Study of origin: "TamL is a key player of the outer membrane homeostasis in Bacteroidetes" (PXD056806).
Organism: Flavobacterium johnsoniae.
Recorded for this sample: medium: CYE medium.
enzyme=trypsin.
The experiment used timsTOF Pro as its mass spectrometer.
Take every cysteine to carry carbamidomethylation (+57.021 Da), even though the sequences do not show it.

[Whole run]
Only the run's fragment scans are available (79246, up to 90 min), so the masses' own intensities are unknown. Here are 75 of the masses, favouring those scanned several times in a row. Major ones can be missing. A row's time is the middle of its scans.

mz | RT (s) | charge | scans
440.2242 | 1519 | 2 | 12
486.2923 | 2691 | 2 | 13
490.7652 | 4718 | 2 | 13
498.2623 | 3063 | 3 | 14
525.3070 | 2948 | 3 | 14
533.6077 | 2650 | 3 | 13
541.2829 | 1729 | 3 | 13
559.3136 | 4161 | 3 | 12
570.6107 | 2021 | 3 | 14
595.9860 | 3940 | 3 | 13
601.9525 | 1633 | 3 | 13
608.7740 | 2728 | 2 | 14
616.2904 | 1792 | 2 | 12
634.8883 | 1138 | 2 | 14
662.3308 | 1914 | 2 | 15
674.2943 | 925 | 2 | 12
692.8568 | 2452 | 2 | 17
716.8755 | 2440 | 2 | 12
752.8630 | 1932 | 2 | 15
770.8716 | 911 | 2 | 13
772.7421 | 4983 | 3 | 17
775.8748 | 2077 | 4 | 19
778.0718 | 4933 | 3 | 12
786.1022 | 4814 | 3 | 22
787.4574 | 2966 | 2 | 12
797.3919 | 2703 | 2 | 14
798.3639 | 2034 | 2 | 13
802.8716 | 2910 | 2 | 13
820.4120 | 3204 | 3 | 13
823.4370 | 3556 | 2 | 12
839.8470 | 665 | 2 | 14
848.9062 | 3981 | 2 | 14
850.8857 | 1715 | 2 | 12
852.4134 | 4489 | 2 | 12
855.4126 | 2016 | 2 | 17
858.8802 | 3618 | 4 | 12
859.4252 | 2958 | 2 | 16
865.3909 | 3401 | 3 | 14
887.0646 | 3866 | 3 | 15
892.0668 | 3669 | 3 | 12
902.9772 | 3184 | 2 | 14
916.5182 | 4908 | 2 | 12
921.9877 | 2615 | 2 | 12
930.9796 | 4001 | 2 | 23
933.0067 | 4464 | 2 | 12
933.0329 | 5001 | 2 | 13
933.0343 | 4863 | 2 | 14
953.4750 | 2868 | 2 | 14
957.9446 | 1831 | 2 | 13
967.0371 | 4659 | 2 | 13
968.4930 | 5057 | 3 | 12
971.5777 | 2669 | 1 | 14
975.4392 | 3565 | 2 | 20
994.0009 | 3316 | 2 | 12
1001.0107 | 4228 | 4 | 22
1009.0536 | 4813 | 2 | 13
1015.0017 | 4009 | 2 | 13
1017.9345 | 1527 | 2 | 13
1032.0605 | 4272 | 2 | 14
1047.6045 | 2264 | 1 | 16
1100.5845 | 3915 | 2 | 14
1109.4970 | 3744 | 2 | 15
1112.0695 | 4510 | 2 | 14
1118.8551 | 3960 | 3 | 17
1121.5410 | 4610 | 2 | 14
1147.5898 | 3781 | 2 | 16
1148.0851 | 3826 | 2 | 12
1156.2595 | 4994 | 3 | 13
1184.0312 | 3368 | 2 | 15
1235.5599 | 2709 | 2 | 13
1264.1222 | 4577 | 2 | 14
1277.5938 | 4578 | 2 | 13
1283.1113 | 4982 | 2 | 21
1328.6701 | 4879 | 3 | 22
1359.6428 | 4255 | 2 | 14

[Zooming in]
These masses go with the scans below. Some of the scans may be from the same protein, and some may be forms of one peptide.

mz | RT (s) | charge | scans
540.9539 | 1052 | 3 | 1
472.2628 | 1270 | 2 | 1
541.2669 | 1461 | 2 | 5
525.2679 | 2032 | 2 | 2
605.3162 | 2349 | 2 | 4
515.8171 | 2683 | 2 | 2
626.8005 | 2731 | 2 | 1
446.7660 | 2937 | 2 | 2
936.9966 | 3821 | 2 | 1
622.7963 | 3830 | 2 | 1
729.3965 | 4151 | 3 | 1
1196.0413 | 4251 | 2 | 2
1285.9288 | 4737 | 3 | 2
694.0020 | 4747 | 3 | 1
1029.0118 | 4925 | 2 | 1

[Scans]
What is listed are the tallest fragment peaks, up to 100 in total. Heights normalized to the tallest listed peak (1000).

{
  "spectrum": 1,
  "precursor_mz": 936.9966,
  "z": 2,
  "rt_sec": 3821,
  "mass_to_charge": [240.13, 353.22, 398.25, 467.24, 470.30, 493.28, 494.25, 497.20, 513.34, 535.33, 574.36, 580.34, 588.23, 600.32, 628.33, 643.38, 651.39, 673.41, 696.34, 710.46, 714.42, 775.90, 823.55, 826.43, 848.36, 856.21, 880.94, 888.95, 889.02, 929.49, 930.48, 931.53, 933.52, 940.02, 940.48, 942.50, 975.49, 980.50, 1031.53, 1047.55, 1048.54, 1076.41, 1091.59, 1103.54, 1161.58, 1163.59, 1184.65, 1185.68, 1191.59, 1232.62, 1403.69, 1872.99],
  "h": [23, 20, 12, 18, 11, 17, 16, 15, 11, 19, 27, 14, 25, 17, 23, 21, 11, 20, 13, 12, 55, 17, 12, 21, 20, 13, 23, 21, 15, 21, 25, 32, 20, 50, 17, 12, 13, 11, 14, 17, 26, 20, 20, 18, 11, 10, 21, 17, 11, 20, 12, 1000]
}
Peaks accounted for:
1872.99  p
933.52  b9
535.33  y4
1103.54  y8
1047.55  b10
940.48  y7
1403.69  y12
470.30  b4
Match: LKLDATAGYNYQLFQK
Chance of being right: 90%
From: SusC-like TonB-dependent receptor (Fjoh_1405, A5FK31)

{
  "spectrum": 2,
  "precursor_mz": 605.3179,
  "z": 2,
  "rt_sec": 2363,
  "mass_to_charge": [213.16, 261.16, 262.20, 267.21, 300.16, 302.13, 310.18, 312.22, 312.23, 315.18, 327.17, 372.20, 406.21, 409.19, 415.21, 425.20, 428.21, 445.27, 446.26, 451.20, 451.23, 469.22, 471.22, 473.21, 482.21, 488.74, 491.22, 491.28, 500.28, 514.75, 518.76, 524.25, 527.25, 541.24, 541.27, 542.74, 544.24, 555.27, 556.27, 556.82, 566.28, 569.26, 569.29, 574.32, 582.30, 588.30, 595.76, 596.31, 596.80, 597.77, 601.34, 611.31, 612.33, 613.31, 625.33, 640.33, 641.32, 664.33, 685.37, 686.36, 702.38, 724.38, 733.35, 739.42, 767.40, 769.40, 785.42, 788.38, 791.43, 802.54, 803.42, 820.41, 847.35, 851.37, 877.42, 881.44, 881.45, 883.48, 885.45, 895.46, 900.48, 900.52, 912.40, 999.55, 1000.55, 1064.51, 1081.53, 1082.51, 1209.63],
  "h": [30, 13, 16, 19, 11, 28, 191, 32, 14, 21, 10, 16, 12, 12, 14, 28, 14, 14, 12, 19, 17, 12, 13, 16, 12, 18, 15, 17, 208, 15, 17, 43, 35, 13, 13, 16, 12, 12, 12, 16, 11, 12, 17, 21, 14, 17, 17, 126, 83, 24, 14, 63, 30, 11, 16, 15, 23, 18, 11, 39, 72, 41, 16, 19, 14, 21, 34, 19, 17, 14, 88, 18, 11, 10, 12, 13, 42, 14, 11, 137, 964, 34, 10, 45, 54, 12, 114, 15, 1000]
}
Peaks accounted for:
1209.63  p
310.18  y2
895.46  y8
596.31  p-H2O(2+)
1081.53  y9
596.80  p-NH3(2+)
611.31  y5
724.38  y6
686.36  b6
785.42  b7
302.13  int. SVD
425.20  y3
315.18  b2
820.41  y7-H2O
372.20  b3
582.30  b5-NH3
541.27  y9(2+)
469.22  b4-NH3
1064.51  y9-NH3
Match: KWGNISVDYK
Chance of being right: 99%
From: SusC-like TonB-dependent receptor (Fjoh_1405, A5FK31)

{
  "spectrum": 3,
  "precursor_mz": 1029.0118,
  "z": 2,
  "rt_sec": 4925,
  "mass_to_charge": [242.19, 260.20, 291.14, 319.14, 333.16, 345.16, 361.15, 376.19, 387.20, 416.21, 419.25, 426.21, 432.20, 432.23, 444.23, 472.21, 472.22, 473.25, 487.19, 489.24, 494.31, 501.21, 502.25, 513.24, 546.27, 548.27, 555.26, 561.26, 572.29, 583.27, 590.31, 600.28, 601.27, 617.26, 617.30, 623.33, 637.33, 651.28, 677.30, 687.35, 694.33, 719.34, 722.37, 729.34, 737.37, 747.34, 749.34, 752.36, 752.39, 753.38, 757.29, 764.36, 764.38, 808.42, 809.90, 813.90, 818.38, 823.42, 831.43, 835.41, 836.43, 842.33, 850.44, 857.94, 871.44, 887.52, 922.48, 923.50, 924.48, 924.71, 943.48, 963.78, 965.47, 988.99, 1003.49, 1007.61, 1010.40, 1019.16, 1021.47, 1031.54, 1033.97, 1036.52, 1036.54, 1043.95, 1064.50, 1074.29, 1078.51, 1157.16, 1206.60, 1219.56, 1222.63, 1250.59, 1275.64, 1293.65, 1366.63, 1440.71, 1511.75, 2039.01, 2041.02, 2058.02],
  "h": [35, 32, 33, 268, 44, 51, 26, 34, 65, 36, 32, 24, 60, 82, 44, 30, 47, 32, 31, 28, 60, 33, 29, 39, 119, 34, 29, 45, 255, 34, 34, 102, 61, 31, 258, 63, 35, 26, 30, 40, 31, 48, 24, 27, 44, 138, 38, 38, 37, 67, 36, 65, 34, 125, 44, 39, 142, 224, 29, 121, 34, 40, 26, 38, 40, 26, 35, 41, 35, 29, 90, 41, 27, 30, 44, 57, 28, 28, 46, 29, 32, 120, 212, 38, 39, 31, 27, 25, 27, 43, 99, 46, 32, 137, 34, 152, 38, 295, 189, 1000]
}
Peaks accounted for:
319.14  b3
617.30  b7
823.42  y7
1036.54  y9
1440.71  y12
818.38  b9-NH3
747.34  b8-NH3
1293.65  y11
835.41  b9
546.27  b6
600.28  b7-NH3
1222.63  y10
943.48  y17(2+)
432.23  b4
623.33  y5
472.22  b5-NH3
1021.47  b10
333.16  int. GGAF
1003.49  b10-H2O
1511.75  y13
752.39  y6
242.19  y2-H2O
922.48  y8
764.38  b8
291.14  a3
260.20  y2
1275.64  y11-H2O
489.24  b5
Match: GNFLGGAFAWNVAEESFLK
Chance of being right: 99%
From: SusC-like TonB-dependent receptor (Fjoh_1405, A5FK31)

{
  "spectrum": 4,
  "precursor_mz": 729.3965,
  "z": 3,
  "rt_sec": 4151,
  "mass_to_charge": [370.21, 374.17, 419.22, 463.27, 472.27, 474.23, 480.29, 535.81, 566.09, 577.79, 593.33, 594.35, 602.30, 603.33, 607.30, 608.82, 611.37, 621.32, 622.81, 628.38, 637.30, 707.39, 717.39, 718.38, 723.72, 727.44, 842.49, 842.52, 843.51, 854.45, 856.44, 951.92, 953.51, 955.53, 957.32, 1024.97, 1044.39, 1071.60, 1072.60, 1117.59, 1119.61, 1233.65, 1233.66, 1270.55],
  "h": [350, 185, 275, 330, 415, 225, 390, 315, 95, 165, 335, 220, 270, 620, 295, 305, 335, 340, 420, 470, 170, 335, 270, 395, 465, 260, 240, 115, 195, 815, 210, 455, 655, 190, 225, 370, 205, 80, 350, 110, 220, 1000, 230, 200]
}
Peaks accounted for:
854.45  y7
953.51  y8
628.38  b6
723.72  p-NH3(3+)
622.81  y10(2+)
370.21  int. NGVV
707.39  y6
535.81  b10(2+)
608.82  b11-NH3(2+)
419.22  y7-NH3(2+)
727.44  b7
1233.66  b11
Match: RVTLGTVNTQYVFNGVVYR
Chance of being right: 90%
From: SusC-like TonB-dependent receptor (Fjoh_1405, A5FK31)

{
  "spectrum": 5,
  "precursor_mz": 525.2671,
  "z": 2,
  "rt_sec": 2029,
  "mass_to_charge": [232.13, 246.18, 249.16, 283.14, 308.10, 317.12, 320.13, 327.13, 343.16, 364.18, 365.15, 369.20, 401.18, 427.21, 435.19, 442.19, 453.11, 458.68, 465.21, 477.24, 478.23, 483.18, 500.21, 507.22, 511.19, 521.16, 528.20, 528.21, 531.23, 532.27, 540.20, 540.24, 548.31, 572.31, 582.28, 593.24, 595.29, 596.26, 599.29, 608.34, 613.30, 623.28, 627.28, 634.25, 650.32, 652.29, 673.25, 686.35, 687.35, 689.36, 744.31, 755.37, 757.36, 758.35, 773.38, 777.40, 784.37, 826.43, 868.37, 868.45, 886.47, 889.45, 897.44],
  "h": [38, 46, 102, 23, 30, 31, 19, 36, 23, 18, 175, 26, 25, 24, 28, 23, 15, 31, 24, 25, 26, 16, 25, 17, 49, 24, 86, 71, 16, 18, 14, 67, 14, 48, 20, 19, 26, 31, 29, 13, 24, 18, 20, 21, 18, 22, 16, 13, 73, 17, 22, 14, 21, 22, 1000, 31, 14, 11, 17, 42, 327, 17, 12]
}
Peaks accounted for:
773.38  y6
886.47  y7
365.15  int. SNY
249.16  a2
528.21  int. SNYY
540.24  int. NYYV
572.31  y4
246.18  y2
868.45  y7-H2O
327.13  int. YY
478.23  b4
364.18  b3
623.28  b5-H2O
755.37  y6-H2O
686.35  y5
Match: YLSNYYVK
Chance of being right: 99%
From: SusC-like TonB-dependent receptor (Fjoh_1405, A5FK31)

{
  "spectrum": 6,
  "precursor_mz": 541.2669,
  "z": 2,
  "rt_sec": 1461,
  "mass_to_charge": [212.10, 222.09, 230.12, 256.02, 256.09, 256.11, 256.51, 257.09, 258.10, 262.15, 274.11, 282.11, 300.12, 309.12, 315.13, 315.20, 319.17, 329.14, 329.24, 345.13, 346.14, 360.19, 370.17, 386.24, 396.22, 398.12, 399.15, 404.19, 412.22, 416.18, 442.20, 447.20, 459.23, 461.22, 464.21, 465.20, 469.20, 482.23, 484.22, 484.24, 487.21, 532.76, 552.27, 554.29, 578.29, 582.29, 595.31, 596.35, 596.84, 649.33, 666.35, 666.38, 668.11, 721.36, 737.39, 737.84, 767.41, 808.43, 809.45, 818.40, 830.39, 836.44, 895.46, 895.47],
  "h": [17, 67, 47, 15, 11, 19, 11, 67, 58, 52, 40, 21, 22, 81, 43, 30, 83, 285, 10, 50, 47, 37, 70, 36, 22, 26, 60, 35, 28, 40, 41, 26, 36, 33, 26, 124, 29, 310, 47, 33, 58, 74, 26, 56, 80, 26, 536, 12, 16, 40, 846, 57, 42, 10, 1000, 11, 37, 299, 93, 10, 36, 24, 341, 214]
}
Peaks accounted for:
737.39  y7
666.35  y6
595.31  y5
895.46  y9
482.23  y4
808.43  y8
465.20  y4-NH3
319.17  y3
578.29  y5-NH3
532.76  p-NH3(2+)
487.21  b6
262.15  y2
345.13  b4
274.11  b3
416.18  b5
649.33  y6-NH3
360.19  y7-H2O(2+)
469.20  b6-H2O
582.29  b7-H2O
256.09  b3-H2O
Match: DASAAAIYGSR
Chance of being right: 99%
From: SusC-like TonB-dependent receptor (Fjoh_1405, A5FK31)

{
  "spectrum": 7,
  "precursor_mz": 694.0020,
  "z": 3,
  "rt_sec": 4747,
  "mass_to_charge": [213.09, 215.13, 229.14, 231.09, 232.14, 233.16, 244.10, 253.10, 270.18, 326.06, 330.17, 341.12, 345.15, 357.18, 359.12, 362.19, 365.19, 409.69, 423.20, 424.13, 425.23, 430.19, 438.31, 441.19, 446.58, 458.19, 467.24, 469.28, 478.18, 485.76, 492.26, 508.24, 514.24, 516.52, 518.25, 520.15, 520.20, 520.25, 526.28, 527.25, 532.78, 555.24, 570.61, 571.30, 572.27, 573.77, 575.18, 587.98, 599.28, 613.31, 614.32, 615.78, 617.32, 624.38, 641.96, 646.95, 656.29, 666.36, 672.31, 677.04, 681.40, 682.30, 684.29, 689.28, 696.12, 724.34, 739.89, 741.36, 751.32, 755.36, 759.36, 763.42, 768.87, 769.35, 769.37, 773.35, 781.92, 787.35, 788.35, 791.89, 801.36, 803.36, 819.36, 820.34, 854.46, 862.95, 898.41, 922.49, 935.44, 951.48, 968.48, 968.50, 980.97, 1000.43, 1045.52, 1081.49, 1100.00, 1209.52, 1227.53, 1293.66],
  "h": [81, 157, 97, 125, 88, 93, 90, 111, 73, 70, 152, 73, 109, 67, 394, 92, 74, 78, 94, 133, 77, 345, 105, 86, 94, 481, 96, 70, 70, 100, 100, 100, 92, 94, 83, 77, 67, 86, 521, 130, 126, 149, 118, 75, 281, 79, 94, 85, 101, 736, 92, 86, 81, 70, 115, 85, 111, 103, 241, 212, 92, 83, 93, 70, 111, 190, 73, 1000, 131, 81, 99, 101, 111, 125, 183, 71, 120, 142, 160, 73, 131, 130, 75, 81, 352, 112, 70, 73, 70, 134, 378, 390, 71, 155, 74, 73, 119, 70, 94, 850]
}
Peaks accounted for:
741.36  y6
1293.66  y11
613.31  y5
526.28  y4
458.19  b4
359.12  b3
968.50  y8
854.46  y7
430.19  a4
672.31  b6
724.34  y6-NH3
787.35  b7
951.48  y8-NH3
532.78  y9-NH3(2+)
769.35  b7-H2O
244.10  b2
232.14  y2
213.09  int. DP
755.36  y13(2+)
469.28  int. INLQ
1209.52  b11-NH3
Match: NEDVITDPDINLQSFFGR
Chance of being right: 99%
From: SusC-like TonB-dependent receptor (Fjoh_1405, A5FK31)

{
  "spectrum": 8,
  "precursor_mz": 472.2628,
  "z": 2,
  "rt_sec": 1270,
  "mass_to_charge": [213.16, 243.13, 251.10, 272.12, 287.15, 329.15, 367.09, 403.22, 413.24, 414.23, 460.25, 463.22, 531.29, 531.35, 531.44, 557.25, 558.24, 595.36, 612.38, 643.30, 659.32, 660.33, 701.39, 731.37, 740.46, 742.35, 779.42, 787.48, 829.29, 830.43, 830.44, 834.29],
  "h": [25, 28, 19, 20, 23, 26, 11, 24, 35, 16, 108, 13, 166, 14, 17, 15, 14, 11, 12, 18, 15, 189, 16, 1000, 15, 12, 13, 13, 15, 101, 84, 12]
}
Peaks accounted for:
731.37  y7
660.33  y6
531.29  y5
460.25  y4
830.43  y8
413.24  b4
213.16  b2
403.22  y3
643.30  y6-NH3
Match: IVAEAGIDR
Chance of being right: 99%
From: SusC-like TonB-dependent receptor (Fjoh_1405, A5FK31)

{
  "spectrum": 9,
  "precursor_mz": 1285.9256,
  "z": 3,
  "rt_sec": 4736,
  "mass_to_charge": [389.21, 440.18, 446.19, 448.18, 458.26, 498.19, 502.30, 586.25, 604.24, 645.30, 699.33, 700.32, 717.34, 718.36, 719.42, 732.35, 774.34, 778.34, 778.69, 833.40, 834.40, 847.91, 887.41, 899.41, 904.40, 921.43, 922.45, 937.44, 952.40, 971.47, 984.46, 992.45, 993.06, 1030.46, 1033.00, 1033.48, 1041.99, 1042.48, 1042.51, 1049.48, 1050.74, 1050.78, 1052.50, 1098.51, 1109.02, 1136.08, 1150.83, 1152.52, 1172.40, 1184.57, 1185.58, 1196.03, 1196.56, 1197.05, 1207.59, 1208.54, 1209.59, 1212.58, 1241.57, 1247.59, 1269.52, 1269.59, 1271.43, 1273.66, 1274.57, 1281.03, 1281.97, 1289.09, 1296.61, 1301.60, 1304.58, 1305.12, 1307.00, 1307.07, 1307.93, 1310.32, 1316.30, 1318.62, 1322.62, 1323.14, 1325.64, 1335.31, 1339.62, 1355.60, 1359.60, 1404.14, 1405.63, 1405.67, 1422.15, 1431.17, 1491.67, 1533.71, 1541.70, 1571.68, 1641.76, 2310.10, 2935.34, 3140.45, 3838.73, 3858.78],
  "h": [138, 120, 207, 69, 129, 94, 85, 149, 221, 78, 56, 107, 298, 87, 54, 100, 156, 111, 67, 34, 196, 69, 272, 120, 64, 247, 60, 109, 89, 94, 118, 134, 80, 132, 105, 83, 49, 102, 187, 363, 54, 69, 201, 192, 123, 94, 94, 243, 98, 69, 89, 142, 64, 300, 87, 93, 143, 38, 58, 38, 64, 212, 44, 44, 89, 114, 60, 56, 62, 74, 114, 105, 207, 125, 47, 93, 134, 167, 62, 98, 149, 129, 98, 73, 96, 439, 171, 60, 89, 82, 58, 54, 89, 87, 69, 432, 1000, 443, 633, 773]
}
Peaks accounted for:
2935.34  y26
1404.14  y25(2+)
2310.10  b22
1049.48  b10
717.34  b7
887.41  y15(2+)
921.43  b9
1152.52  y20(2+)
1269.59  y22(2+)
446.19  b4
1318.62  b13
586.25  b6-H2O
1196.03  y21(2+)
389.21  y3
1109.02  y19(2+)
700.32  b7-NH3
732.35  y6
1541.70  y27(2+)
502.30  y4
1301.60  b13-NH3
1355.60  y24(2+)
1641.76  y14-H2O
904.40  b9-NH3
699.33  b7-H2O
1247.59  b12
833.40  y7
Match: QSTESALGFQPTAFSSGTWVNLGNYDTYTDDLQNK
Chance of being right: 99%
From: SusC-like TonB-dependent receptor (Fjoh_1405, A5FK31)

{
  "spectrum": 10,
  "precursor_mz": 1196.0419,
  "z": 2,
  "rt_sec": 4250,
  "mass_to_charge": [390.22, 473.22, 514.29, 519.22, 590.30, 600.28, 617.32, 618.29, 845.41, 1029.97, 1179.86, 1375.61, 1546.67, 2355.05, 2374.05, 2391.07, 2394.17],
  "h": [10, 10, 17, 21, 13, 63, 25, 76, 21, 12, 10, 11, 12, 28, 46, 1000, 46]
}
Peaks accounted for:
2391.07  p
618.29  b6
600.28  b6-H2O
617.32  y5
845.41  b8
519.22  b5
1029.97  y17(2+)
1546.67  y13
1375.61  y11
Match: SSGTWVNLGNYDTYTDDLQNK
Chance of being right: 90%
From: SusC-like TonB-dependent receptor (Fjoh_1405, A5FK31)

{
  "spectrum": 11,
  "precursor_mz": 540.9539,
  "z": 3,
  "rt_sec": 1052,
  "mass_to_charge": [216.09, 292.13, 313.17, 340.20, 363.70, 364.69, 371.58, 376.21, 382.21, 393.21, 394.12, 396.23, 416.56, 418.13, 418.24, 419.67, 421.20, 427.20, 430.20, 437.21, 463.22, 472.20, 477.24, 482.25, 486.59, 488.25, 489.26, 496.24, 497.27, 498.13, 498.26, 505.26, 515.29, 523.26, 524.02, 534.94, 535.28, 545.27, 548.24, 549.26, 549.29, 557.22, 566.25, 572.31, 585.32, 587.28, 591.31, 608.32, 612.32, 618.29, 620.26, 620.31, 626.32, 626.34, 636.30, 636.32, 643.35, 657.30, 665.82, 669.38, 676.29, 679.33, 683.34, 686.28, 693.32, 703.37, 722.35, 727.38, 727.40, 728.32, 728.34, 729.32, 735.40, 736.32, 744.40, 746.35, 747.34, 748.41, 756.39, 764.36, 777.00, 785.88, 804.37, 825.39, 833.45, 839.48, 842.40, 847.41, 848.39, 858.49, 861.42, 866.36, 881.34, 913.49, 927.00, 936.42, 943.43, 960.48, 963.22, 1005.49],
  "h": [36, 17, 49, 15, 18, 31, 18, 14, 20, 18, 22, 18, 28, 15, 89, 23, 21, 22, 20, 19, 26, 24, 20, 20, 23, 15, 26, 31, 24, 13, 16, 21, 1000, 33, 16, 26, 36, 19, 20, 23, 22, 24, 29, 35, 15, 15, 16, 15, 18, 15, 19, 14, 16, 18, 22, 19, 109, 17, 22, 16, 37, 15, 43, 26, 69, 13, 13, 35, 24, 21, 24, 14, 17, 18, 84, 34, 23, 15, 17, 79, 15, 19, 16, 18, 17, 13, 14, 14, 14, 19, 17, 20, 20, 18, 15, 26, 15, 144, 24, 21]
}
Peaks accounted for:
515.29  y5
960.48  b9-H2O
643.35  y6
418.24  y4
744.40  y7
764.36  b7
693.32  b6
313.17  y6-H2O(2+)
676.29  b6-NH3
535.28  p-NH3(3+)
727.38  y7-NH3
746.35  b7-H2O
534.94  p-H2O(3+)
549.26  b4
747.34  b7-NH3
636.30  b5
421.20  b3
545.27  b10-NH3(2+)
363.70  y7-H2O(2+)
393.21  a3
292.13  int. YQ
498.26  y5-NH3
626.32  y6-NH3
618.29  b5-H2O
839.48  y8-H2O
Match: EKYQSGALTQPAATR
Chance of being right: 90%
From: SusC-like TonB-dependent receptor (Fjoh_1405, A5FK31)

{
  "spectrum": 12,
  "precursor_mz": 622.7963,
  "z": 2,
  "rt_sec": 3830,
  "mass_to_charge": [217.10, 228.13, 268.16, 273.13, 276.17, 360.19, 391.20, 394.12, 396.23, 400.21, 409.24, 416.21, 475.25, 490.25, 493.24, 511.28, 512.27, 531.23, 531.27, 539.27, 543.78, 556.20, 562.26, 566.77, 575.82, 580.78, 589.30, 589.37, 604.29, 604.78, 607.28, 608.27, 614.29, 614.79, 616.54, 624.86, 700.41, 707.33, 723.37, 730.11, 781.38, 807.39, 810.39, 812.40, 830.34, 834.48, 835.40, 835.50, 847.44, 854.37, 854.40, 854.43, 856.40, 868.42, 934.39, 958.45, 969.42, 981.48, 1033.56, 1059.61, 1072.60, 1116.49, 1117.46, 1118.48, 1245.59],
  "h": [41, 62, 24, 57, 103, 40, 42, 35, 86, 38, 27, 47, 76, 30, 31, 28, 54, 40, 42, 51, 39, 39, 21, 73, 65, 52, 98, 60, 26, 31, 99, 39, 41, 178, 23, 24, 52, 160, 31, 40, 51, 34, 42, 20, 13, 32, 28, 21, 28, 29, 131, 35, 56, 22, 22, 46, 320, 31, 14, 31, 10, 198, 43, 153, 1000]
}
Peaks accounted for:
969.42  y7
1116.49  y8
707.33  y5
854.40  y6
276.17  b2
475.25  y3
391.20  b3
614.29  p-NH3(2+)
Match: KFDFTMNWR
Chance of being right: 99%
From: SusC-like TonB-dependent receptor (Fjoh_1405, A5FK31)

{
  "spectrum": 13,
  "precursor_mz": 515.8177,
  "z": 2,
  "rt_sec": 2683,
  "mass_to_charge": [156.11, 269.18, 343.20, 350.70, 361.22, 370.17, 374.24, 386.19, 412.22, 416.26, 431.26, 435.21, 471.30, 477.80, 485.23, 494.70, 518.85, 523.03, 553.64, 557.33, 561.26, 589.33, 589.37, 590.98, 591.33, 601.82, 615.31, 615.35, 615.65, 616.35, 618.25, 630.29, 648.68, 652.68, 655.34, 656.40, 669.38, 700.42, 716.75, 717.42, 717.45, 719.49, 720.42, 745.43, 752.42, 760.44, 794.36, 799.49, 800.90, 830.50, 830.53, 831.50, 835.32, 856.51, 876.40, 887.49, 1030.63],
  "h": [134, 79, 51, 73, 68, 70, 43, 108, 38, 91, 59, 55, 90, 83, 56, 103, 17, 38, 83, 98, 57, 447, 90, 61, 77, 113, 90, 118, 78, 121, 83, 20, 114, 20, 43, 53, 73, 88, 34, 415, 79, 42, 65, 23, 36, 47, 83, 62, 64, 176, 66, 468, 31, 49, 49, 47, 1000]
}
Peaks accounted for:
589.33  y5
717.42  y6
830.50  y7
557.33  b5
350.70  y6-NH3(2+)
656.40  b6
343.20  int. KDV
856.51  b8
Match: SLLKDVSLR
Chance of being right: 99%
From: SusC-like TonB-dependent receptor (Fjoh_1405, A5FK31)

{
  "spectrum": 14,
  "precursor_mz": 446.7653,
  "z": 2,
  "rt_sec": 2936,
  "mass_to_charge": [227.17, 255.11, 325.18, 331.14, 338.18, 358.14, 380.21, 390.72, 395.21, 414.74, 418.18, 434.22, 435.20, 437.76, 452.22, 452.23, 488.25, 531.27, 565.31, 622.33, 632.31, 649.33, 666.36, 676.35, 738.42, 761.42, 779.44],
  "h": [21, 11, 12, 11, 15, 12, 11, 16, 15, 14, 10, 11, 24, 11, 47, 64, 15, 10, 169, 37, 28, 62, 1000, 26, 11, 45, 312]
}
Peaks accounted for:
666.36  y5
779.44  y6
565.31  y4
452.23  y3
649.33  y5-NH3
761.42  y6-H2O
435.20  y3-NH3
227.17  b2
338.18  y2
437.76  p-H2O(2+)
Match: LLTLNYR
Chance of being right: 99%
From: SusC-like TonB-dependent receptor (Fjoh_1405, A5FK31)

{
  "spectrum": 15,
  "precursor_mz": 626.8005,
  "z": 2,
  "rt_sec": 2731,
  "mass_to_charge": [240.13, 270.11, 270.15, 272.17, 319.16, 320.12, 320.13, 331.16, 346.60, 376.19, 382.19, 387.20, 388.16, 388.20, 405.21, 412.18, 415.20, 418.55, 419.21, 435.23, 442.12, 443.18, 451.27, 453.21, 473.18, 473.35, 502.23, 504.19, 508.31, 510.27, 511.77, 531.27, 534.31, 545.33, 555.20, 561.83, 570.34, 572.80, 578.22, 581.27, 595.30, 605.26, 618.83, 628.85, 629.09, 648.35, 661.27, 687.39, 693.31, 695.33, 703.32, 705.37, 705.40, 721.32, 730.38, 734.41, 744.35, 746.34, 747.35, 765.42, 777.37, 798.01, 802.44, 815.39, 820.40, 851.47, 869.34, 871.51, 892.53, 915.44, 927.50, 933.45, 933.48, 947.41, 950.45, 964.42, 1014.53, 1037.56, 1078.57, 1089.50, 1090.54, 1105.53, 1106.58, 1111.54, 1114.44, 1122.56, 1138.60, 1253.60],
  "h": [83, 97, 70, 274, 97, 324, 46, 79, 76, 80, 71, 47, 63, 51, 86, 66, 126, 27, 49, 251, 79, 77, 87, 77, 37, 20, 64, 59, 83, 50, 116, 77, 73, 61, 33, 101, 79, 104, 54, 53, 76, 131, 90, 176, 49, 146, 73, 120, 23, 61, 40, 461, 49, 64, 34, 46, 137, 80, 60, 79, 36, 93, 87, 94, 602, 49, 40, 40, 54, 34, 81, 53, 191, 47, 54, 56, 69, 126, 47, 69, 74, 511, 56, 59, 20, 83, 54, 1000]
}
Peaks accounted for:
820.40  y7
1105.53  y10
705.37  y6
320.12  b3
272.17  y2
435.23  y3
933.48  y8
648.35  y5
605.26  b6
415.20  b4-H2O
534.31  y4
964.42  b9-NH3
Match: FN(deam)GIDGNVYPR
Chance of being right: 98%
From: SusC-like TonB-dependent receptor (Fjoh_1405, A5FK31)

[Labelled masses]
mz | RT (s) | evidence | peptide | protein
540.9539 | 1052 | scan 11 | EKYQSGALTQPAATR | SusC-like TonB-dependent receptor (A5FK31)
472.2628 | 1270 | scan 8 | IVAEAGIDR | SusC-like TonB-dependent receptor (A5FK31)
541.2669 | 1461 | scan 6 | DASAAAIYGSR | SusC-like TonB-dependent receptor (A5FK31)
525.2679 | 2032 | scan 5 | YLSNYYVK | SusC-like TonB-dependent receptor (A5FK31)
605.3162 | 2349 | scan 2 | KWGNISVDYK | SusC-like TonB-dependent receptor (A5FK31)
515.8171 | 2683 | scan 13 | SLLKDVSLR | SusC-like TonB-dependent receptor (A5FK31)
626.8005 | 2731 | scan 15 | FN(deam)GIDGNVYPR | SusC-like TonB-dependent receptor (A5FK31)
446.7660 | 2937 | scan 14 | LLTLNYR | SusC-like TonB-dependent receptor (A5FK31)
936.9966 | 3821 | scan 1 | LKLDATAGYNYQLFQK | SusC-like TonB-dependent receptor (A5FK31)
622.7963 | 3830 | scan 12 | KFDFTMNWR | SusC-like TonB-dependent receptor (A5FK31)
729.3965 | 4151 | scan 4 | RVTLGTVNTQYVFNGVVYR | SusC-like TonB-dependent receptor (A5FK31)
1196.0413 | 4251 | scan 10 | SSGTWVNLGNYDTYTDDLQNK | SusC-like TonB-dependent receptor (A5FK31)
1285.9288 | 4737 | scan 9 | QSTESALGFQPTAFSSGTWVNLGNYDTYTDDLQNK | SusC-like TonB-dependent receptor (A5FK31)
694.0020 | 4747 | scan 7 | NEDVITDPDINLQSFFGR | SusC-like TonB-dependent receptor (A5FK31)
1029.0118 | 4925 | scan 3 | GNFLGGAFAWNVAEESFLK | SusC-like TonB-dependent receptor (A5FK31)

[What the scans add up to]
- Scans 1, 2, 3, 4, 5, 6, 7, 8, 9, 10, 11, 12, 13, 14 and 15: 15 peptides of SusC-like TonB-dependent receptor (Fjoh_1405, A5FK31). These scans cover residues 215-225, 432-441, 450-458, 467-501, 516-564, 574-580, 594-612, 643-661, 857-865, 915-922, 941-949 and 971-981 of its 993 residues.